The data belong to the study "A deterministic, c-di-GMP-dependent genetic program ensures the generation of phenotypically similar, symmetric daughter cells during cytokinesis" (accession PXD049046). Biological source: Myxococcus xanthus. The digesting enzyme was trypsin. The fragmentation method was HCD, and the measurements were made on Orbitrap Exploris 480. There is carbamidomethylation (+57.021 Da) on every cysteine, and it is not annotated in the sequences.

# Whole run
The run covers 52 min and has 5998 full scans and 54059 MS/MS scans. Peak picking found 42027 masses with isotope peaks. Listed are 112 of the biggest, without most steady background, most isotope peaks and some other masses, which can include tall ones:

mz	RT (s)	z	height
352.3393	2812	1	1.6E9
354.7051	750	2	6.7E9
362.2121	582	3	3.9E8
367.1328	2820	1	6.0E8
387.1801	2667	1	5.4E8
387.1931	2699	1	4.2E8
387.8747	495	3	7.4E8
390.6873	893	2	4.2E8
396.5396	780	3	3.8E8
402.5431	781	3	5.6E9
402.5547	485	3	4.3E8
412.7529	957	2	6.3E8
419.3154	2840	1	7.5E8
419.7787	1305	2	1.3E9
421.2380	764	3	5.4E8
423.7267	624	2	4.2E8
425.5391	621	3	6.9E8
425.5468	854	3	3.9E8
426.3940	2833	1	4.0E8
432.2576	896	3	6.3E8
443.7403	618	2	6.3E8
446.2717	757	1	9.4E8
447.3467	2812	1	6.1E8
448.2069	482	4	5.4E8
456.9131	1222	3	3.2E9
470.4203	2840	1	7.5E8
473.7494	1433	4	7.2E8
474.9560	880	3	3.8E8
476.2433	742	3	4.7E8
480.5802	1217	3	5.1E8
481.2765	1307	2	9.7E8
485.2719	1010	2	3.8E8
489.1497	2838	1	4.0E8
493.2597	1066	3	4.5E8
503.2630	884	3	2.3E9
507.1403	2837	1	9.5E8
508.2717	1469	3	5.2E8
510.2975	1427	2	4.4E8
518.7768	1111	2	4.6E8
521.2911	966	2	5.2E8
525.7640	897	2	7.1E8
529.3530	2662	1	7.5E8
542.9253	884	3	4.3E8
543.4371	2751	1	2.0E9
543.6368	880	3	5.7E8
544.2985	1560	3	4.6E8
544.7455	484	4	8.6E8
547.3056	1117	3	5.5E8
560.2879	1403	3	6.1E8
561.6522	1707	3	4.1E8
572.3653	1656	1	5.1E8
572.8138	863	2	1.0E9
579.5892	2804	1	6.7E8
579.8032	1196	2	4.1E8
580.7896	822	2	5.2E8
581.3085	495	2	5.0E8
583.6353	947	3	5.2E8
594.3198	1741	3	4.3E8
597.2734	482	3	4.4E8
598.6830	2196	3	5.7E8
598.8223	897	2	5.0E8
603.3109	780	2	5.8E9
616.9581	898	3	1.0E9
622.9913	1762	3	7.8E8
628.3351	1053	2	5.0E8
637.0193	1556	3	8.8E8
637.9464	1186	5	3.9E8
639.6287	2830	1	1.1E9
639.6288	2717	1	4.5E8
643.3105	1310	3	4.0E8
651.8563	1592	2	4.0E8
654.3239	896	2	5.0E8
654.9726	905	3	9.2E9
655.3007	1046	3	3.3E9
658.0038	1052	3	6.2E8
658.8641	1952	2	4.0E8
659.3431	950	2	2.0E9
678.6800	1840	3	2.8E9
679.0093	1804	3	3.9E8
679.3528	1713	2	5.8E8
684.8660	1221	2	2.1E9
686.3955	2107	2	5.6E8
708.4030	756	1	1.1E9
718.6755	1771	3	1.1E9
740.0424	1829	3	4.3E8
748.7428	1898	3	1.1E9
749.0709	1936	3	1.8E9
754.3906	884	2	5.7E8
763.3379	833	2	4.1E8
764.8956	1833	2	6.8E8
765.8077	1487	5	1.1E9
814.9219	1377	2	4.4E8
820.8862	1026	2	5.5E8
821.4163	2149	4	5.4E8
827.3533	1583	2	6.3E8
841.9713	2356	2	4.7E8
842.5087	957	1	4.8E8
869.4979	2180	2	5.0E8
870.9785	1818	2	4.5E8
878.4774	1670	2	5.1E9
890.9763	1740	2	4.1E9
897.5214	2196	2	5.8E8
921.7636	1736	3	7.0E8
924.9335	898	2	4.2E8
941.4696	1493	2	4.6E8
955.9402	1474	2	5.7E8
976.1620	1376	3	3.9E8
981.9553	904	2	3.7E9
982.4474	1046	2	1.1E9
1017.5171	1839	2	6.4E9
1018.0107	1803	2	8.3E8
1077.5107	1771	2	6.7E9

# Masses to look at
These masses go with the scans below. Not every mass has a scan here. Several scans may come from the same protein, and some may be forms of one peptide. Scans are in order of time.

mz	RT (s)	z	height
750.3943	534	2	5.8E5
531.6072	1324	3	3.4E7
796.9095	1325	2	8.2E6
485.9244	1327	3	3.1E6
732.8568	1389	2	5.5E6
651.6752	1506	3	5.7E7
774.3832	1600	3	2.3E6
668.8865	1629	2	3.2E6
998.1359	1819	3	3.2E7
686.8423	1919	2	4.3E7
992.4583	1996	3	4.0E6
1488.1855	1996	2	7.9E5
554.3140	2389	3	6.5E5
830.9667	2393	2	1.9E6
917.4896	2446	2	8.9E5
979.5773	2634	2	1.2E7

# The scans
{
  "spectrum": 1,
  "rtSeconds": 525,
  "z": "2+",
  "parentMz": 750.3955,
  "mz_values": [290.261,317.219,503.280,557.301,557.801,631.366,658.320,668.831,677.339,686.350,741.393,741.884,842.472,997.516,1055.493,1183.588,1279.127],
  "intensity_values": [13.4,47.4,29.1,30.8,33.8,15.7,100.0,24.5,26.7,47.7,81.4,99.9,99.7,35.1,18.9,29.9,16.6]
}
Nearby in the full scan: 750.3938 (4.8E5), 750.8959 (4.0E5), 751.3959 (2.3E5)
Fragment annotation: 317.219 is y3; 503.280 is y5; 557.301 is y10^2; 557.801 is y10^2 M+1; 631.366 is y6; 658.320 is b6; 668.831 is b13-NH3^2; 677.339 is b13^2; 741.393 is precursor-H2O^2; 741.884 is precursor-NH3^2; 842.472 is y8; 997.516 is b9; 1183.588 is b11
Call: LTGDRDPNKGEGLK [90%]
From: NAD dependent epimerase/dehydratase family (MXAN_0533, Q1DEX1)

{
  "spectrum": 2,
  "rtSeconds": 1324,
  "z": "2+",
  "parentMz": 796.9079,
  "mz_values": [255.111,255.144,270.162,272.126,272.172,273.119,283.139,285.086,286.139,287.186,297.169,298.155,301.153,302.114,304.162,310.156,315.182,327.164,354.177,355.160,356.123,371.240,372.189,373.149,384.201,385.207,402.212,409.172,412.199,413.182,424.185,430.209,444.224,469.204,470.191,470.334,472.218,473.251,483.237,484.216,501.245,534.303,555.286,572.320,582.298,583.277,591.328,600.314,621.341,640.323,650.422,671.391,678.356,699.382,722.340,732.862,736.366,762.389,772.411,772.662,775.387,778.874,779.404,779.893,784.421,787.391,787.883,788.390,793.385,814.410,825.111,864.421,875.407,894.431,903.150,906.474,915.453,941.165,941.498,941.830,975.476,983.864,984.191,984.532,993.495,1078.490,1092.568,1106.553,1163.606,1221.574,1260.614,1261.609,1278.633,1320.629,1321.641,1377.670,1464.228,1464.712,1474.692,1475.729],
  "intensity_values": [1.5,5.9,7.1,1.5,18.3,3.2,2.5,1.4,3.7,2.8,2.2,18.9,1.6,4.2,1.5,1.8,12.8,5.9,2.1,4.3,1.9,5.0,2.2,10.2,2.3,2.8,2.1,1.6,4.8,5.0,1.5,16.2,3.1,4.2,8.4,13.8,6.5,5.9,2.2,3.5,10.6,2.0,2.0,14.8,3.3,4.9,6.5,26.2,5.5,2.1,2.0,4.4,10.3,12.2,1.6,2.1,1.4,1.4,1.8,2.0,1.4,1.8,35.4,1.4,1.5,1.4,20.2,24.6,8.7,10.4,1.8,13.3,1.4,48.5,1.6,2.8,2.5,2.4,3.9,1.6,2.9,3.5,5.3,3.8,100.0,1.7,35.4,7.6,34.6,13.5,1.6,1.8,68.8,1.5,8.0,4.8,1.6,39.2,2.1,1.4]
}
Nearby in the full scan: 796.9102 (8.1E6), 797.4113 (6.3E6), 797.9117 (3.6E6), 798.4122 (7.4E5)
Fragment annotation: 255.144 is y2-NH3; 272.172 is y2; 286.139 is internal DAV; 287.186 is a2; 297.169 is b2-H2O; 298.155 is b2-NH3; 302.114 is internal WD; 315.182 is b2; 371.240 is y3; 373.149 is internal WDA; 385.207 is internal DAVV; 402.212 is a3; 409.172 is internal TSGY; 412.199 is b3-H2O; 413.182 is b3-NH3; 430.209 is b3; 472.218 is internal WDAV; 473.251 is a4; 483.237 is b4-H2O; 484.216 is b4-NH3; 501.245 is b4; 534.303 is y4; 572.320 is a5; 591.328 is y5; 600.314 is b5; 671.391 is a6; 678.356 is y6; 699.382 is b6; 732.862 is y13^2; 779.404 is y7; 788.390 is precursor-NH3^2; 814.410 is b7; 894.431 is y8; 915.453 is b8; 993.495 is y9; 1092.568 is y10; 1163.606 is y11; 1260.614 is y12-H2O; 1261.609 is y12-NH3; 1278.633 is y12; 1321.641 is b12; 1464.712 is y13
Call: KWDAVVDTSGYVPR [99%]
From: NAD dependent epimerase/dehydratase family (MXAN_0533, Q1DEX1)

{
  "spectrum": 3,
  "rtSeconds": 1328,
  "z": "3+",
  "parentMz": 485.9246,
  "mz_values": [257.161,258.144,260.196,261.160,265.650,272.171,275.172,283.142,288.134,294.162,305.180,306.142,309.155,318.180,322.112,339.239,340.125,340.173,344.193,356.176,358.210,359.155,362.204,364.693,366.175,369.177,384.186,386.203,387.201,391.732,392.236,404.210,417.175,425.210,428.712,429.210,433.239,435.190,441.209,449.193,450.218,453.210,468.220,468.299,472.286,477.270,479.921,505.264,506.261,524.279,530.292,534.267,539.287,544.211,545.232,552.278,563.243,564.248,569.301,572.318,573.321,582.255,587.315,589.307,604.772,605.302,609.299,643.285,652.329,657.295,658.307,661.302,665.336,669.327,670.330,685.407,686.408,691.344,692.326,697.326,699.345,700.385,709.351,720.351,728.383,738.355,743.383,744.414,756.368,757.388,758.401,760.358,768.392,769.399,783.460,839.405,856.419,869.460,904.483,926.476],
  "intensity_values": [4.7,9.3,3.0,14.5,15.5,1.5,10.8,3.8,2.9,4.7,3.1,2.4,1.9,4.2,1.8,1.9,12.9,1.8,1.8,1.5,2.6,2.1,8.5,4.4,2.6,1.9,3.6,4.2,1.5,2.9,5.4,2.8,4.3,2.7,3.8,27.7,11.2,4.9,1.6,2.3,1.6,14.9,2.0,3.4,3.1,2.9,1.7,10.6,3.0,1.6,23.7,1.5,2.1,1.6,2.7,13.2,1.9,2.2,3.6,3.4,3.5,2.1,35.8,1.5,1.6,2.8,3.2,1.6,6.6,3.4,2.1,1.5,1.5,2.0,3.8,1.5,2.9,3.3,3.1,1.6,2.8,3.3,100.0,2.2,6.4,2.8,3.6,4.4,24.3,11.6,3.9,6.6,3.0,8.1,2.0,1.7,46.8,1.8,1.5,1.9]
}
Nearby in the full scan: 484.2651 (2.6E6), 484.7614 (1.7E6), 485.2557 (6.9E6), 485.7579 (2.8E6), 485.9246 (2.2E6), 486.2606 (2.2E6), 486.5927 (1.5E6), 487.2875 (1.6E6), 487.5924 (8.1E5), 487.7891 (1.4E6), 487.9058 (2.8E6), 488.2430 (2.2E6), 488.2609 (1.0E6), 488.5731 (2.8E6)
Fragment annotation: 265.650 is y6^2; 283.142 is internal GPAG; 294.162 is y7^2; 305.180 is y3; 322.112 is b3-H2O; 340.125 is b3; 344.193 is y4-H2O; 362.204 is y4; 366.175 is internal HDI; 384.186 is internal PAGTG; 433.239 is y5; 453.210 is b4; 479.921 is precursor-H2O^3; 524.279 is a5; 530.292 is y6; 534.267 is b5-H2O; 552.278 is b5; 569.301 is y7-H2O; 587.315 is y7; 699.345 is b6; 728.383 is precursor^2; 738.355 is b7-H2O; 756.368 is b7; 869.460 is b8; 904.483 is y10; 926.476 is b9
Call: SHDIVFGIGPAGTGK [99%]
From: PhoH-like protein (HNV28_08870, A0A7Y4IFQ6)
Looks chimeric with: IFGFTEQK (2+, m/z 485.25): 261.160 is b2; 275.172 is y2; 318.180 is b3; 505.264 is y4; 652.329 is y5; 709.351 is y6; 856.419 is y7

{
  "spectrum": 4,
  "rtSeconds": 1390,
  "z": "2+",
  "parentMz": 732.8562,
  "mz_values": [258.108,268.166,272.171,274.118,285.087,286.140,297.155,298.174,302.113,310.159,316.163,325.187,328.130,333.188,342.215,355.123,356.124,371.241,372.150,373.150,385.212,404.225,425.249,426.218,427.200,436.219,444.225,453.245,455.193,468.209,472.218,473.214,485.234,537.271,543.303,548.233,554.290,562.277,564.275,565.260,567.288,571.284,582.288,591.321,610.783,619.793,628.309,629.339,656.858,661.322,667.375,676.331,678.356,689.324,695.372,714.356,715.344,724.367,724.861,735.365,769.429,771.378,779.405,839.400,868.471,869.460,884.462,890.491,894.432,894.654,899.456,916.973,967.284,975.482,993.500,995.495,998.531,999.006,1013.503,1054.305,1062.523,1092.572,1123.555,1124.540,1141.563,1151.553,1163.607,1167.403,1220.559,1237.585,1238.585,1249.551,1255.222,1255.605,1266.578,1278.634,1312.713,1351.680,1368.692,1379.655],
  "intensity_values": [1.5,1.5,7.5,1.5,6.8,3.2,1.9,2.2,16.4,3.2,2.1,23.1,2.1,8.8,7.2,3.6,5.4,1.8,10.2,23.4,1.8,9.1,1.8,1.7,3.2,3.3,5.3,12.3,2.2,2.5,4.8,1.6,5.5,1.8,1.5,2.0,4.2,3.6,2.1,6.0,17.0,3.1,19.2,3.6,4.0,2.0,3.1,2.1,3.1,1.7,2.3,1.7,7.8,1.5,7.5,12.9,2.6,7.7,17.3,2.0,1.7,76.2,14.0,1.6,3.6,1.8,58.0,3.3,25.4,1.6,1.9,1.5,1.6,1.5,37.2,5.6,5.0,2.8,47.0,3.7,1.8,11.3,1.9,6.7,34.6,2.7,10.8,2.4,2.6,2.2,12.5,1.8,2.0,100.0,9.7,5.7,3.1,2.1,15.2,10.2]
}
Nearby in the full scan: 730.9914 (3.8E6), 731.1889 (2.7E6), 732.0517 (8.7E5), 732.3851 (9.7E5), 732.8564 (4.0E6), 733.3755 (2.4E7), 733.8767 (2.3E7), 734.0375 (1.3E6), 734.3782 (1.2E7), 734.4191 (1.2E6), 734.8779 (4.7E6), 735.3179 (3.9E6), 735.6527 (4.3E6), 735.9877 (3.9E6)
Relative to scan 2, the neutral mass is about 128.10 Da lighter. The peaks in common include scan 2's y5, y6, y7, y8, y9, y10, y11 and y12. Shifted by that mass: that scan's b3 to 302.113 (b2 here), b4 to 373.150 (b3 here), b5 to 472.218 (b4 here), b6 to 571.284 (b5 here).
Fragment annotation: 272.171 is y2; 274.118 is a2; 286.140 is internal DAV; 302.113 is b2; 371.241 is y3; 373.150 is b3; 444.225 is a4; 472.218 is b4; 571.284 is b5; 591.321 is y5; 678.356 is y6; 779.405 is y7; 894.432 is y8; 975.482 is y9-H2O; 993.500 is y9; 1092.572 is y10; 1163.607 is y11; 1278.634 is y12
Call: WDAVVDTSGYVPR [99%]
From: NAD dependent epimerase/dehydratase family (MXAN_0533, Q1DEX1)
Looks chimeric with: PINQELGFYATGR (2+, m/z 733.38): 325.187 is b3; 333.188 is y3; 404.225 is y4; 453.245 is b4; 567.288 is y5; 582.288 is b5; 695.372 is b6; 714.356 is y6; 771.378 is y7; 884.462 is y8; 899.456 is b8; 1013.503 is y9; 1062.523 is b9; 1141.563 is y10; 1255.605 is y11; 1368.692 is y12

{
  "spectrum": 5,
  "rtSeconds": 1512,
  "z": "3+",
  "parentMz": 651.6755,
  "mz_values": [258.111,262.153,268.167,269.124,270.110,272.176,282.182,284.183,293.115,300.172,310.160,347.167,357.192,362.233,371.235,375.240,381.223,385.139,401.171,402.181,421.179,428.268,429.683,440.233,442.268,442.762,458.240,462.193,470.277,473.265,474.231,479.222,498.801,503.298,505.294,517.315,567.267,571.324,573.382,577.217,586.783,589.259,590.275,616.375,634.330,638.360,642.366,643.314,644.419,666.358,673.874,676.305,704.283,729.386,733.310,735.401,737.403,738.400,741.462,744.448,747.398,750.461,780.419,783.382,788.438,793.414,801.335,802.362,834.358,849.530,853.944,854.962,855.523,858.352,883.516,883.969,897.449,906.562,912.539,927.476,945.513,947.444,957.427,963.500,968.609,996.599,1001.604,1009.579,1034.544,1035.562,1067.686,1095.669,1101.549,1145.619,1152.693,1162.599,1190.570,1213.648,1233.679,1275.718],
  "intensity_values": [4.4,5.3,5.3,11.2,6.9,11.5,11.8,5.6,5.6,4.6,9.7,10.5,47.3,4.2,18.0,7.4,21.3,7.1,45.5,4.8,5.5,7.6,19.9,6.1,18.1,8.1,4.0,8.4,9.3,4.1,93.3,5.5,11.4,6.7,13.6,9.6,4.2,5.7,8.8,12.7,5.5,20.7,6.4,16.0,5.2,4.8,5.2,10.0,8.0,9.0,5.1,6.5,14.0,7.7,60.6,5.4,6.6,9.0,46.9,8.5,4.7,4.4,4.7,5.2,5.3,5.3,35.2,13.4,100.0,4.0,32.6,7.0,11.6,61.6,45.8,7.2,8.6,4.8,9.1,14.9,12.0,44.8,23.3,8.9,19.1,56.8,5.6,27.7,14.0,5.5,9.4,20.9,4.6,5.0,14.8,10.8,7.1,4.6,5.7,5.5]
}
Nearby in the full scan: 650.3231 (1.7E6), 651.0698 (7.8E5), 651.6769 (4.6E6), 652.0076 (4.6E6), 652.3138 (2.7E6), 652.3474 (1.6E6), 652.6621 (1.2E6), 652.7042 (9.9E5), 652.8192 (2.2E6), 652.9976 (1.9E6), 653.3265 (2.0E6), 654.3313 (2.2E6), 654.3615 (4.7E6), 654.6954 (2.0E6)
Fragment annotation: 268.167 is internal PGL; 270.110 is internal GPD; 300.172 is b5-NH3^2; 401.171 is y7^2; 429.683 is y8^2; 442.268 is b8^2; 474.231 is y4; 479.222 is y9^2; 498.801 is b9^2; 589.259 is y5; 616.375 is b12-H2O^2; 673.874 is b13-H2O^2; 704.283 is y6; 747.398 is y14^2; 780.419 is b15-NH3^2; 801.335 is y7; 853.944 is y16^2; 855.523 is a8; 858.352 is y8; 883.516 is b8; 927.476 is y17^2; 957.427 is y9; 968.609 is a9; 996.599 is b9; 1095.669 is b10; 1152.693 is b11
Call: VFNVRPGLIVGPDDPSDR [99%]
From: NAD dependent epimerase/dehydratase family (MXAN_0533, Q1DEX1)

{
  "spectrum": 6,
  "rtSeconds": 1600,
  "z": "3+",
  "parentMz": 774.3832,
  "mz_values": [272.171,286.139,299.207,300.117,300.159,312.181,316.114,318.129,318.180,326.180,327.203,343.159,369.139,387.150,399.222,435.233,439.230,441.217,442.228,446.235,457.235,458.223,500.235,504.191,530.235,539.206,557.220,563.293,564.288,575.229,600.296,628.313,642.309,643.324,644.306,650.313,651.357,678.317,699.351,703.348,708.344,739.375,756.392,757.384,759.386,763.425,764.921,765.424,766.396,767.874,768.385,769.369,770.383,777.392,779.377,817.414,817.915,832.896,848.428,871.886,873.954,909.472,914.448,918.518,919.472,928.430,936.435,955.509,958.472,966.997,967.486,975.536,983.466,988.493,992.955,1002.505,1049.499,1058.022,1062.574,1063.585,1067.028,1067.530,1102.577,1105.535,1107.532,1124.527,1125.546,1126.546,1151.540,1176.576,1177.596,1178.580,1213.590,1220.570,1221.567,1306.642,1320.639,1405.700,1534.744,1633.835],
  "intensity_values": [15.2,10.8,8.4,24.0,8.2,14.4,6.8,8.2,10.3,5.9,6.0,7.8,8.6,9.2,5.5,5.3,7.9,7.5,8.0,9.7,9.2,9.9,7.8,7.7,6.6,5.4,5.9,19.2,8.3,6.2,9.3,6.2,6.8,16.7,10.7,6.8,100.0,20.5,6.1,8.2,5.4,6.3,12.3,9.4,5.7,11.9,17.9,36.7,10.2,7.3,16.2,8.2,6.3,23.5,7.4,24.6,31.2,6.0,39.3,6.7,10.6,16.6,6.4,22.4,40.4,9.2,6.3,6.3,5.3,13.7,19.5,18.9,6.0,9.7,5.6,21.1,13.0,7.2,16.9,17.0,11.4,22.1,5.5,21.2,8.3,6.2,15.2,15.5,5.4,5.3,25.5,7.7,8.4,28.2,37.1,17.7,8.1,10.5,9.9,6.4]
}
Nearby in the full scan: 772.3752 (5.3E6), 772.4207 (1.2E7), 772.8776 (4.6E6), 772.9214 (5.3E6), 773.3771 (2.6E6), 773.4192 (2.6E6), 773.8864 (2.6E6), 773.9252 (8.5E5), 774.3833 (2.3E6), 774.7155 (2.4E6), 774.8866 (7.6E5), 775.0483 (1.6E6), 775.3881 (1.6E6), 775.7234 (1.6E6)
Fragment annotation: 300.117 is b3-H2O; 312.181 is y2; 316.114 is internal EAD; 318.129 is b3; 326.180 is y5^2; 387.150 is internal EADA; 399.222 is internal DAIV; 441.217 is y3; 504.191 is b5; 557.220 is b6-H2O; 575.229 is b6; 651.357 is y5; 703.348 is y13^2; 767.874 is y14^2; 768.385 is precursor-H2O^3; 769.369 is b8-H2O; 817.414 is y15^2; 817.915 is y15^2 M+1; 873.954 is y16^2; 909.472 is y17^2; 918.518 is y8; 958.472 is y18-NH3^2; 966.997 is y18^2; 975.536 is y9; 1002.505 is y19^2; 1058.022 is y20-H2O^2; 1062.574 is y10; 1063.585 is y10 M+1; 1067.028 is y20^2; 1067.530 is y20^2 M+1; 1126.546 is b11-H2O; 1177.596 is y11; 1306.642 is y12; 1405.700 is y13; 1534.744 is y14; 1633.835 is y15
Call: STEADAIVEVEDSGPGIPLEHR [99%]
From: Signal transduction histidine-protein kinase/phosphatase MprB (MXAN_5184, Q1D1Y6)
Looks chimeric with: GVAVDWAAVDAGYPR (2+, m/z 773.89): 272.171 is y2; 327.203 is b4; 435.233 is y3; 442.228 is b5; 563.293 is y5; 628.313 is b6; 678.317 is y6; 699.351 is b7; 770.383 is b8; 777.392 is y7; 848.428 is y8; 1105.535 is y10; 1220.570 is y11

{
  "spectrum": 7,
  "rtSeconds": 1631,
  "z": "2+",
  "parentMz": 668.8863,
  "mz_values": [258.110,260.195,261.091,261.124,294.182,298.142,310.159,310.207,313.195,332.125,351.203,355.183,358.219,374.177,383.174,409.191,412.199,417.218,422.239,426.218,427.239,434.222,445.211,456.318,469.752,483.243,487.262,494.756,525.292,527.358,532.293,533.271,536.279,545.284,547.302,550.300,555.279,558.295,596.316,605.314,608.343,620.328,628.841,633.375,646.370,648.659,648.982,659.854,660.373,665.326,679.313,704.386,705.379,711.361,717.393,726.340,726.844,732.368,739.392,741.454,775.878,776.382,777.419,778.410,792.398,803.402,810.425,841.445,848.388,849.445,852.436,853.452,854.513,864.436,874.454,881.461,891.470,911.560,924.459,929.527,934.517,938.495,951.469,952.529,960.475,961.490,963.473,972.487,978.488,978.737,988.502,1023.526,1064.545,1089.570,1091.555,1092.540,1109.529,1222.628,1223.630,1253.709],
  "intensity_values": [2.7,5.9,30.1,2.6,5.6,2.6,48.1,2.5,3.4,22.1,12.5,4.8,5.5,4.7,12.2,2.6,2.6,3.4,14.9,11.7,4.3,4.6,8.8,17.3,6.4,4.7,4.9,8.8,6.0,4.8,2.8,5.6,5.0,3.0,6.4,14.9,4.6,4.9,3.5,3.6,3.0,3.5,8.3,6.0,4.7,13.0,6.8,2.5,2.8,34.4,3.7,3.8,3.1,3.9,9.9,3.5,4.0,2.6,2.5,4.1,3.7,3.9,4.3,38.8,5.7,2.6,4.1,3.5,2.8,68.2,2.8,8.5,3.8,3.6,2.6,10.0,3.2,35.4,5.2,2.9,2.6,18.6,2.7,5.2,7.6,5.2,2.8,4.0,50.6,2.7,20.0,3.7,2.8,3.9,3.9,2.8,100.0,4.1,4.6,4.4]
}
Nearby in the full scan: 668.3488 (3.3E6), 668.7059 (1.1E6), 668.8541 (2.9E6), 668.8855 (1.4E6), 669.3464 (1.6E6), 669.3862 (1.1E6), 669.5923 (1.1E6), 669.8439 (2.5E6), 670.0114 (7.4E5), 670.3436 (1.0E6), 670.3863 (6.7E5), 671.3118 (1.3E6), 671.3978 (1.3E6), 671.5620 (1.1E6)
Fragment annotation: 409.191 is b2-NH3; 426.218 is b2; 456.318 is y4; 483.243 is b3; 527.358 is y5; 596.316 is b4; 633.375 is y10^2; 660.373 is precursor-NH3^2; 711.361 is b5; 741.454 is y7; 792.398 is b6-H2O; 810.425 is b6; 864.436 is b7-NH3; 881.461 is b7; 911.560 is y9; 961.490 is b8-NH3; 978.488 is b8
Call: AK[Biotin]GLDVAPLVK [90%]
From: Winged helix DNA-binding domain-containing protein (BHS09_15110, A0AAE6G019)

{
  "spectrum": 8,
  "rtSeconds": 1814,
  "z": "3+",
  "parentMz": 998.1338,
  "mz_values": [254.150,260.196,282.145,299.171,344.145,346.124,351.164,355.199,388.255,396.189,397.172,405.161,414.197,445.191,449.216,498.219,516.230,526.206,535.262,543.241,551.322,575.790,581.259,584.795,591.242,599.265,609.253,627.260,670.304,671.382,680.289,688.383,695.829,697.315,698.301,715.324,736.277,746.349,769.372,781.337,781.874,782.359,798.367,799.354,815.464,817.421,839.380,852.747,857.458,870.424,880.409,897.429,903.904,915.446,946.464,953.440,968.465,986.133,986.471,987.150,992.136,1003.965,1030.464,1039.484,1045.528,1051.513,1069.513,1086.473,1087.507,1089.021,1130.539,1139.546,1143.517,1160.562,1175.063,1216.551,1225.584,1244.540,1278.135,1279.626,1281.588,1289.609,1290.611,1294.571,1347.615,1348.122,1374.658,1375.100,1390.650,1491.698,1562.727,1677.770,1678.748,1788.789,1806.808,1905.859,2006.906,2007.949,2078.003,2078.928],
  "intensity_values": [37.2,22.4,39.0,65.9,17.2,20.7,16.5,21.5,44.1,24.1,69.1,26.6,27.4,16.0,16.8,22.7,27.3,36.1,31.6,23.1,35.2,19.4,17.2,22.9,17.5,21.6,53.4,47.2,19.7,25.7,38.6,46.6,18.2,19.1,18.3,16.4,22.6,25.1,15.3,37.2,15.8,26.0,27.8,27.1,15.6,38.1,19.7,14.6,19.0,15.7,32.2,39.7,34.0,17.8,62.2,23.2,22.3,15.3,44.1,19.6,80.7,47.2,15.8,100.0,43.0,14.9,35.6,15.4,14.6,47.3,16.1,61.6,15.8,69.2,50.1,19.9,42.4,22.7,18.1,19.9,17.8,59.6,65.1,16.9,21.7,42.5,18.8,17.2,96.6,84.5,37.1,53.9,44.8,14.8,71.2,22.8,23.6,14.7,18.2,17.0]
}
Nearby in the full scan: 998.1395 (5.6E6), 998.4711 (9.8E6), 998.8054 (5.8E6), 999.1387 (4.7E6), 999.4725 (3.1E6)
Fragment annotation: 260.196 is y2; 282.145 is b3-NH3; 299.171 is b3; 344.145 is internal VED; 346.124 is internal DET; 388.255 is y4; 396.189 is b4-H2O; 397.172 is b4-NH3; 414.197 is b4; 445.191 is internal TVED; 526.206 is b5-NH3; 543.241 is b5; 551.322 is y5; 627.260 is b6-NH3; 688.383 is y6; 695.829 is y12^2; 697.315 is b7-H2O; 698.301 is b7-NH3; 715.324 is b7; 746.349 is y13^2; 781.874 is y14^2; 798.367 is b8-H2O; 799.354 is b8-NH3; 817.421 is y7; 839.380 is y15^2; 897.429 is b9-H2O; 903.904 is y16^2; 915.446 is b9; 946.464 is y8; 953.440 is y17^2; 968.465 is b10-H2O; 986.471 is b10; 992.136 is precursor-H2O^3; 1003.965 is y18^2; 1030.464 is y19-H2O^2; 1039.484 is y19^2; 1045.528 is y9; 1069.513 is b11-H2O; 1087.507 is b11; 1089.021 is y20^2; 1130.539 is y21-H2O^2; 1139.546 is y21^2; 1143.517 is y10-NH3; 1160.562 is y10; 1175.063 is y22^2; 1225.584 is y23^2; 1281.588 is y24-NH3^2; 1289.609 is y11; 1290.611 is y11 M+1; 1294.571 is b24-NH3^2; 1347.615 is y25^2; 1348.122 is y25^2 M+1; 1390.650 is y12; 1491.698 is y13; 1562.727 is y14; 1677.770 is y15; 1788.789 is y16-H2O; 1806.808 is y16; 1905.859 is y17; 2006.906 is y18
Call: QGLDETATVATVEDATTEDVEEHYGALK [99%]
From: NAD dependent epimerase/dehydratase family (MXAN_0533, Q1DEX1)

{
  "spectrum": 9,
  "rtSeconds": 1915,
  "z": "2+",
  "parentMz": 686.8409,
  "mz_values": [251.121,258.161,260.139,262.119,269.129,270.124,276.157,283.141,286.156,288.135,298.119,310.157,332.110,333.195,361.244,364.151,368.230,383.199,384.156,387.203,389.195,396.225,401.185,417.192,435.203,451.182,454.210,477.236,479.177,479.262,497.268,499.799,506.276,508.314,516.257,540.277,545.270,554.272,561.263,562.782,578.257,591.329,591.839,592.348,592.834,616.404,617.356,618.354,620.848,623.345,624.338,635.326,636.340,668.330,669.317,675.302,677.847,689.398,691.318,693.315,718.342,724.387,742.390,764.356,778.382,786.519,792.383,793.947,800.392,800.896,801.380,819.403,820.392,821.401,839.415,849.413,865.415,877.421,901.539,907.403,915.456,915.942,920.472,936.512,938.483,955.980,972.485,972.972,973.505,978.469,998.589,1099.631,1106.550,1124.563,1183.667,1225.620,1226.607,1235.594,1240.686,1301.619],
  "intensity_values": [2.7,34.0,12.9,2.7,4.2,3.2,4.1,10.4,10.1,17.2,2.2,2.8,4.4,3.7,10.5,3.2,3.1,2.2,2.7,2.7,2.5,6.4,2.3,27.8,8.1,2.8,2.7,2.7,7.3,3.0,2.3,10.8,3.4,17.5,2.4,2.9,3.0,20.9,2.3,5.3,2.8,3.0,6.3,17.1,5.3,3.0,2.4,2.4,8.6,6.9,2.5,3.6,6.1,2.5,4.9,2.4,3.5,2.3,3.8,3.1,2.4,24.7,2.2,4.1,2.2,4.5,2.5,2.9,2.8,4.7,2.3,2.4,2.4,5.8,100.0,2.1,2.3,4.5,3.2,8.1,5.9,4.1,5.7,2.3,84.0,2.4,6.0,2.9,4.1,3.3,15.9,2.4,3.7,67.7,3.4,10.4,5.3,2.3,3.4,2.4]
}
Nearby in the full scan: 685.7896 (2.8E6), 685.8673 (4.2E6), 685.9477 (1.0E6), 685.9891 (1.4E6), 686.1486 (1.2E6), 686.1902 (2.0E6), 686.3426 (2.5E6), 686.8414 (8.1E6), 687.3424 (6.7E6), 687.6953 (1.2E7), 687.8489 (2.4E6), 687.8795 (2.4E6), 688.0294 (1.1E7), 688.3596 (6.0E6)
Fragment annotation: 258.161 is internal WV-CO; 260.139 is internal TW-CO; 270.124 is internal TW-H2O; 286.156 is internal WV; 288.135 is internal TW; 332.110 is internal DTD; 361.244 is y3; 364.151 is internal TDF; 387.203 is internal TWV; 401.185 is internal WVD; 417.192 is b3-H2O; 435.203 is b3; 477.236 is internal TDFL; 479.177 is internal DTDF; 508.314 is y4; 516.257 is b4-H2O; 554.272 is y9-NH3^2; 562.782 is y9^2; 623.345 is y5; 724.387 is y6; 821.401 is y7-H2O; 839.415 is y7; 920.472 is y8-H2O; 938.483 is y8; 1106.550 is y9-H2O; 1124.563 is y9; 1225.620 is y10
Call: FTWVDTDFLTK [99%]
From: NAD dependent epimerase/dehydratase family (MXAN_0533, Q1DEX1)
Looks chimeric with: GEFNIGMAAATPDGLTVAVVK (3+, m/z 687.69): 561.263 is b5; 616.404 is y6; 901.539 is y9; 998.589 is y10; 1099.631 is y11

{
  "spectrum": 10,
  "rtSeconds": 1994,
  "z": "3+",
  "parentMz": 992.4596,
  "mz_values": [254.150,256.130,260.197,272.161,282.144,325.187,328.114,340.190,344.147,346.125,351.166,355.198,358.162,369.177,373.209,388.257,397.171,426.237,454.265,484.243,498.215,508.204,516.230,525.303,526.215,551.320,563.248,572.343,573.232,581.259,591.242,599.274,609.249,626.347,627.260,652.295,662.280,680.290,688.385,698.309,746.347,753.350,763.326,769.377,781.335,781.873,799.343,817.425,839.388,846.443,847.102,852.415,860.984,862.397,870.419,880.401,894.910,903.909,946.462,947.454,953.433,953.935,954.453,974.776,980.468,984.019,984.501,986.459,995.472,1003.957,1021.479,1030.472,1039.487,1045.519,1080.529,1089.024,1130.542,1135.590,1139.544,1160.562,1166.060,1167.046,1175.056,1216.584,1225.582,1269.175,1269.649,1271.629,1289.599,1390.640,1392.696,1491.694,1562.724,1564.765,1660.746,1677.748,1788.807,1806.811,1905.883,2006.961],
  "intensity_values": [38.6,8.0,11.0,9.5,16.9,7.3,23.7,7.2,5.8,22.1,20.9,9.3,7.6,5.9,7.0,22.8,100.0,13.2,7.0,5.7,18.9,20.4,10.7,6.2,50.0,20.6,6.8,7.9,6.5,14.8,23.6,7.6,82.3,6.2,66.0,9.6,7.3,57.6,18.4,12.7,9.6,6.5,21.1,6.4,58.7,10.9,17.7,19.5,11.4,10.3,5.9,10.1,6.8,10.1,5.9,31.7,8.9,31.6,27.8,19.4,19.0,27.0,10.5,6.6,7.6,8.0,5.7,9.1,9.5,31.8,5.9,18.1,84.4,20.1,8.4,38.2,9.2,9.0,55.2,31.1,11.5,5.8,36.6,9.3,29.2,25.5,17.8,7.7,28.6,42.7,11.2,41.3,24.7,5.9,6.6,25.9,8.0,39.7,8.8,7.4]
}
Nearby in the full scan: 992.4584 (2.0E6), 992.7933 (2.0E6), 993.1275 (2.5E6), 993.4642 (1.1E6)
Compared with scan 8, this peptide measures about 17.02 Da lighter. Recurring here: scan 8's y17, y17^2, y18^2, y19^2, y20^2, y21^2, y22^2 and y23^2. Shifted by that mass: that scan's b3 to 282.144, b4 to 397.171, b5 to 526.215, b7 to 698.309.
Fragment annotation: 254.150 is a3; 260.197 is y2; 272.161 is internal ATV; 282.144 is b3; 328.114 is internal DET-H2O; 344.147 is internal VED; 346.125 is internal DET; 358.162 is internal LDE; 369.177 is a4; 373.209 is internal TATV; 388.257 is y4; 397.171 is b4; 508.204 is b5-H2O; 526.215 is b5; 551.320 is y5; 609.249 is b6-H2O; 627.260 is b6; 680.290 is b7-H2O; 688.385 is y6; 698.309 is b7; 746.347 is y13^2; 781.335 is b8-H2O; 781.873 is y14^2; 799.343 is b8; 817.425 is y7; 839.388 is y15^2; 880.401 is b9-H2O; 894.910 is y16-H2O^2; 903.909 is y16^2; 946.462 is y8; 953.433 is y17^2; 953.935 is y17^2 M+1; 986.459 is precursor-H2O^3; 1003.957 is y18^2; 1030.472 is y19-H2O^2; 1039.487 is y19^2; 1045.519 is y9; 1089.024 is y20^2; 1130.542 is y21-H2O^2; 1139.544 is y21^2; 1160.562 is y10; 1166.060 is y22-H2O^2; 1175.056 is y22^2; 1216.584 is y23-H2O^2; 1225.582 is y23^2; 1289.599 is y11; 1390.640 is y12; 1491.694 is y13; 1562.724 is y14; 1660.746 is y15-NH3; 1677.748 is y15; 1788.807 is y16-H2O; 1806.811 is y16; 1905.883 is y17
Call: [Gln->pyro-Glu]-QGLDETATVATVEDATTEDVEEHYGALK [99%]
From: NAD dependent epimerase/dehydratase family (MXAN_0533, Q1DEX1)

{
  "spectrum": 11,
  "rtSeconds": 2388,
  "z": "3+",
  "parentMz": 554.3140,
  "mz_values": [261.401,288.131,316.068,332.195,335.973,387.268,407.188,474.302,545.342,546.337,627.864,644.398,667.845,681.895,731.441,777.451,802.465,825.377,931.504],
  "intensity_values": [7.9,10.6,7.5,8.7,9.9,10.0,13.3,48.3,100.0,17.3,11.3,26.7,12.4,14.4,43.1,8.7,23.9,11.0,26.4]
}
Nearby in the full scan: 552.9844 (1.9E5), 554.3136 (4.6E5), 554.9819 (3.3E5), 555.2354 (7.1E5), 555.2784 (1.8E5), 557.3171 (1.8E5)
Fragment annotation: 288.131 is b3-H2O; 387.268 is y3; 407.188 is b4; 474.302 is y4; 545.342 is y5; 627.864 is y12^2; 644.398 is y6; 731.441 is y7; 802.465 is y8; 931.504 is y9
Call: ASFTPLLEASVASVLR [99%]
From: Winged helix DNA-binding domain-containing protein (BHS09_15110, A0AAE6G019)

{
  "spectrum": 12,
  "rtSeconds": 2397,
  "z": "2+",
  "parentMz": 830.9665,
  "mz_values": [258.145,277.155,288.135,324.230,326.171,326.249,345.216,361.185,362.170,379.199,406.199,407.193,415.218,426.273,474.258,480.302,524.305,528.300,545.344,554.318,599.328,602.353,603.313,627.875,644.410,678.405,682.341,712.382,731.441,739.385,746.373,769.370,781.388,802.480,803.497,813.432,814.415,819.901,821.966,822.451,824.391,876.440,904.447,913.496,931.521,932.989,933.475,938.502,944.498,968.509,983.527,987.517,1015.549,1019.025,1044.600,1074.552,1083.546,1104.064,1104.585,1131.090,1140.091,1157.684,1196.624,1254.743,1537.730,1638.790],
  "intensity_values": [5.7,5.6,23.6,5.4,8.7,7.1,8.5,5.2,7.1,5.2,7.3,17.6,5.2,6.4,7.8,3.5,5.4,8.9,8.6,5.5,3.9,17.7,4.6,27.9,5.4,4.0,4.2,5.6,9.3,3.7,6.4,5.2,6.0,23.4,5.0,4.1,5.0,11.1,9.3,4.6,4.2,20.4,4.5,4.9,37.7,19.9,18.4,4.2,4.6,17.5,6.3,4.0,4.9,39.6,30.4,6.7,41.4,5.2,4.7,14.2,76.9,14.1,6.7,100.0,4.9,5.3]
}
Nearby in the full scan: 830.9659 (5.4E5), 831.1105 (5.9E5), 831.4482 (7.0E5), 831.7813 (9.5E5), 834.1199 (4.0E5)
Same neutral mass as scan 11, at another charge and at about the same time. The peaks in common include scan 11's b4, y5, y6, y7, y8, y9 and y12^2.
Fragment annotation: 258.145 is internal ASV; 288.135 is b3-H2O; 324.230 is internal PLL; 379.199 is a4; 407.193 is b4; 524.305 is internal PLLEA; 545.344 is y5; 627.875 is y12^2; 644.410 is y6; 678.405 is y13^2; 731.441 is y7; 802.480 is y8; 821.966 is precursor-H2O^2; 822.451 is precursor-NH3^2; 931.521 is y9; 1044.600 is y10; 1157.684 is y11; 1254.743 is y12
Call: ASFTPLLEASVASVLR [99%]
From: Winged helix DNA-binding domain-containing protein (BHS09_15110, A0AAE6G019)

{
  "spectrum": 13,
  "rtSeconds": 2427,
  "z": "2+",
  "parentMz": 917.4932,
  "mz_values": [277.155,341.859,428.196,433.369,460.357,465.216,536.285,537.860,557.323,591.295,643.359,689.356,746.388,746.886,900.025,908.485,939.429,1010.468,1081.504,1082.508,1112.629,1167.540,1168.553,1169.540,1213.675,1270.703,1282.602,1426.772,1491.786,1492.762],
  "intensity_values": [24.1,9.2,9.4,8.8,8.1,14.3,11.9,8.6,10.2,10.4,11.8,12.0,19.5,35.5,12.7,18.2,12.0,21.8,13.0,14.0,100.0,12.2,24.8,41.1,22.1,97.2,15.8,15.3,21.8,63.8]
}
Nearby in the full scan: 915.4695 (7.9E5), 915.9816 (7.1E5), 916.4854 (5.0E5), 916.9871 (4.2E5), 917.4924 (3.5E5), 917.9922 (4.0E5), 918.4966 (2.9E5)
Fragment annotation: 277.155 is b2; 465.216 is b4; 908.485 is precursor-H2O^2; 1112.629 is y10; 1213.675 is y11; 1270.703 is y12
Call: YLMGVGTPTDLVEAVLR [90%]
From: Queuine tRNA-ribosyltransferase (tgt, Q1D3M0)

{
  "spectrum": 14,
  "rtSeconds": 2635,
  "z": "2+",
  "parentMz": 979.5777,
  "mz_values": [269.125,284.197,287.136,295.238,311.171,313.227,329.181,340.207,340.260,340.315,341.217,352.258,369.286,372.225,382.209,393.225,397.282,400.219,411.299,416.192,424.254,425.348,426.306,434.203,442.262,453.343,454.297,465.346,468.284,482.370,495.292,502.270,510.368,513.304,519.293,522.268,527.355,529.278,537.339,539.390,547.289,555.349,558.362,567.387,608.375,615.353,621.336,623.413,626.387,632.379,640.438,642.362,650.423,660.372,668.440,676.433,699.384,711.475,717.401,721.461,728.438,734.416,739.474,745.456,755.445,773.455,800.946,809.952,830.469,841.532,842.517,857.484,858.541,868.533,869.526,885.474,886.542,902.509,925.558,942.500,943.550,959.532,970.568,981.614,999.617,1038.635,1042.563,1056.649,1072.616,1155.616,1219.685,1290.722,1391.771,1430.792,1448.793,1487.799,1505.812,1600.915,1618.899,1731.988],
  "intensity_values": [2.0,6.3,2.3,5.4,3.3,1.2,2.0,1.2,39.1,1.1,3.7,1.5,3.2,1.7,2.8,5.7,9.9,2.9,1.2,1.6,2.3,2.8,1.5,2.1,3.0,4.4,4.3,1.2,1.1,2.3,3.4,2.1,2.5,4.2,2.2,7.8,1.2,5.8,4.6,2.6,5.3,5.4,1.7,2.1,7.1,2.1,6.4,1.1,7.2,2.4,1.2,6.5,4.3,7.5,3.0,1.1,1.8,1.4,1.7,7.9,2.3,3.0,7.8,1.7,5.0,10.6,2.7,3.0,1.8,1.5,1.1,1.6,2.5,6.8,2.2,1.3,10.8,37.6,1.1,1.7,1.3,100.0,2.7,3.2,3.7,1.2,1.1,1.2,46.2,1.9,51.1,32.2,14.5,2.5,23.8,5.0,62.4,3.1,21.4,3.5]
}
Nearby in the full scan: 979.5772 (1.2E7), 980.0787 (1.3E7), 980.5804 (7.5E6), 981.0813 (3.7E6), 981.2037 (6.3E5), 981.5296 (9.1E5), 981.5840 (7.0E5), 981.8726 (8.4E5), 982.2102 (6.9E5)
Fragment annotation: 284.197 is internal ILG; 287.136 is internal GGTA; 329.181 is internal LGGT; 340.260 is b3; 341.217 is internal ILGG; 393.225 is y3; 397.282 is internal LILG; 425.348 is a4; 453.343 is b4; 482.370 is a5; 510.368 is b5; 522.268 is y4; 539.390 is a6; 567.387 is b6; 621.336 is y5; 640.438 is a7; 650.423 is b7-H2O; 668.440 is b7; 711.475 is a8; 717.401 is y6-NH3; 721.461 is b8-H2O; 734.416 is y6; 739.474 is b8; 800.946 is y16-H2O^2; 809.952 is y16^2; 857.484 is y17-H2O^2; 858.541 is a9; 868.533 is b9-H2O; 886.542 is b9; 902.509 is y8; 942.500 is y9-NH3; 959.532 is y9; 970.568 is precursor-H2O^2; 981.614 is b10-H2O; 999.617 is b10; 1038.635 is b11-H2O; 1056.649 is b11; 1072.616 is y10; 1219.685 is y11; 1290.722 is y12; 1391.771 is y13; 1430.792 is y14-H2O; 1448.793 is y14; 1487.799 is y15-H2O; 1505.812 is y15; 1618.899 is y16; 1731.988 is y17
Call: ILILGGTAFLGPALVEFAR [99%]
From: NAD dependent epimerase/dehydratase family (MXAN_0533, Q1DEX1)

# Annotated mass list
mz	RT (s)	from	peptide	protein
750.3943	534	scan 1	LTGDRDPNKGEGLK	NAD dependent epimerase/dehydratase family (Q1DEX1)
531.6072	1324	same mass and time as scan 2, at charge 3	KWDAVVDTSGYVPR	NAD dependent epimerase/dehydratase family (Q1DEX1)
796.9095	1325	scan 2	KWDAVVDTSGYVPR	NAD dependent epimerase/dehydratase family (Q1DEX1)
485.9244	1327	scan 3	SHDIVFGIGPAGTGK	PhoH-like protein (A0A7Y4IFQ6)
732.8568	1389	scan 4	WDAVVDTSGYVPR	NAD dependent epimerase/dehydratase family (Q1DEX1)
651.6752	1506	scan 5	VFNVRPGLIVGPDDPSDR	NAD dependent epimerase/dehydratase family (Q1DEX1)
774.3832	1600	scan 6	STEADAIVEVEDSGPGIPLEHR	Signal transduction histidine-protein kinase/phosphatase MprB (Q1D1Y6)
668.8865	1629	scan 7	AK[Biotin]GLDVAPLVK	Winged helix DNA-binding domain-containing protein (A0AAE6G019)
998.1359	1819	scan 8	QGLDETATVATVEDATTEDVEEHYGALK	NAD dependent epimerase/dehydratase family (Q1DEX1)
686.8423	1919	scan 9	FTWVDTDFLTK	NAD dependent epimerase/dehydratase family (Q1DEX1)
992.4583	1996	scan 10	[Gln->pyro-Glu]-QGLDETATVATVEDATTEDVEEHYGALK	NAD dependent epimerase/dehydratase family (Q1DEX1)
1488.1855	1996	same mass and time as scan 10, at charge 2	[Gln->pyro-Glu]-QGLDETATVATVEDATTEDVEEHYGALK	NAD dependent epimerase/dehydratase family (Q1DEX1)
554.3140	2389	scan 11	ASFTPLLEASVASVLR	Winged helix DNA-binding domain-containing protein (A0AAE6G019)
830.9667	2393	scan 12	ASFTPLLEASVASVLR	Winged helix DNA-binding domain-containing protein (A0AAE6G019)
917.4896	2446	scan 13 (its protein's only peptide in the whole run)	YLMGVGTPTDLVEAVLR	tgt (rests on one peptide)
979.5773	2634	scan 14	ILILGGTAFLGPALVEFAR	NAD dependent epimerase/dehydratase family (Q1DEX1)

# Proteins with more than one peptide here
- Scans 1, 2, 4, 5, 8, 9, 10 and 14: 7 peptides of NAD dependent epimerase/dehydratase family (MXAN_0533, Q1DEX1). These scans cover residues 52-70, 95-108, 114-127, 158-185, 200-217 and 293-303 of its 391 residues.
- Scans 7, 11 and 12: 2 peptides of Winged helix DNA-binding domain-containing protein (BHS09_15110, A0AAE6G019). These scans cover residues 95-110 and 113-123 of its 380 residues.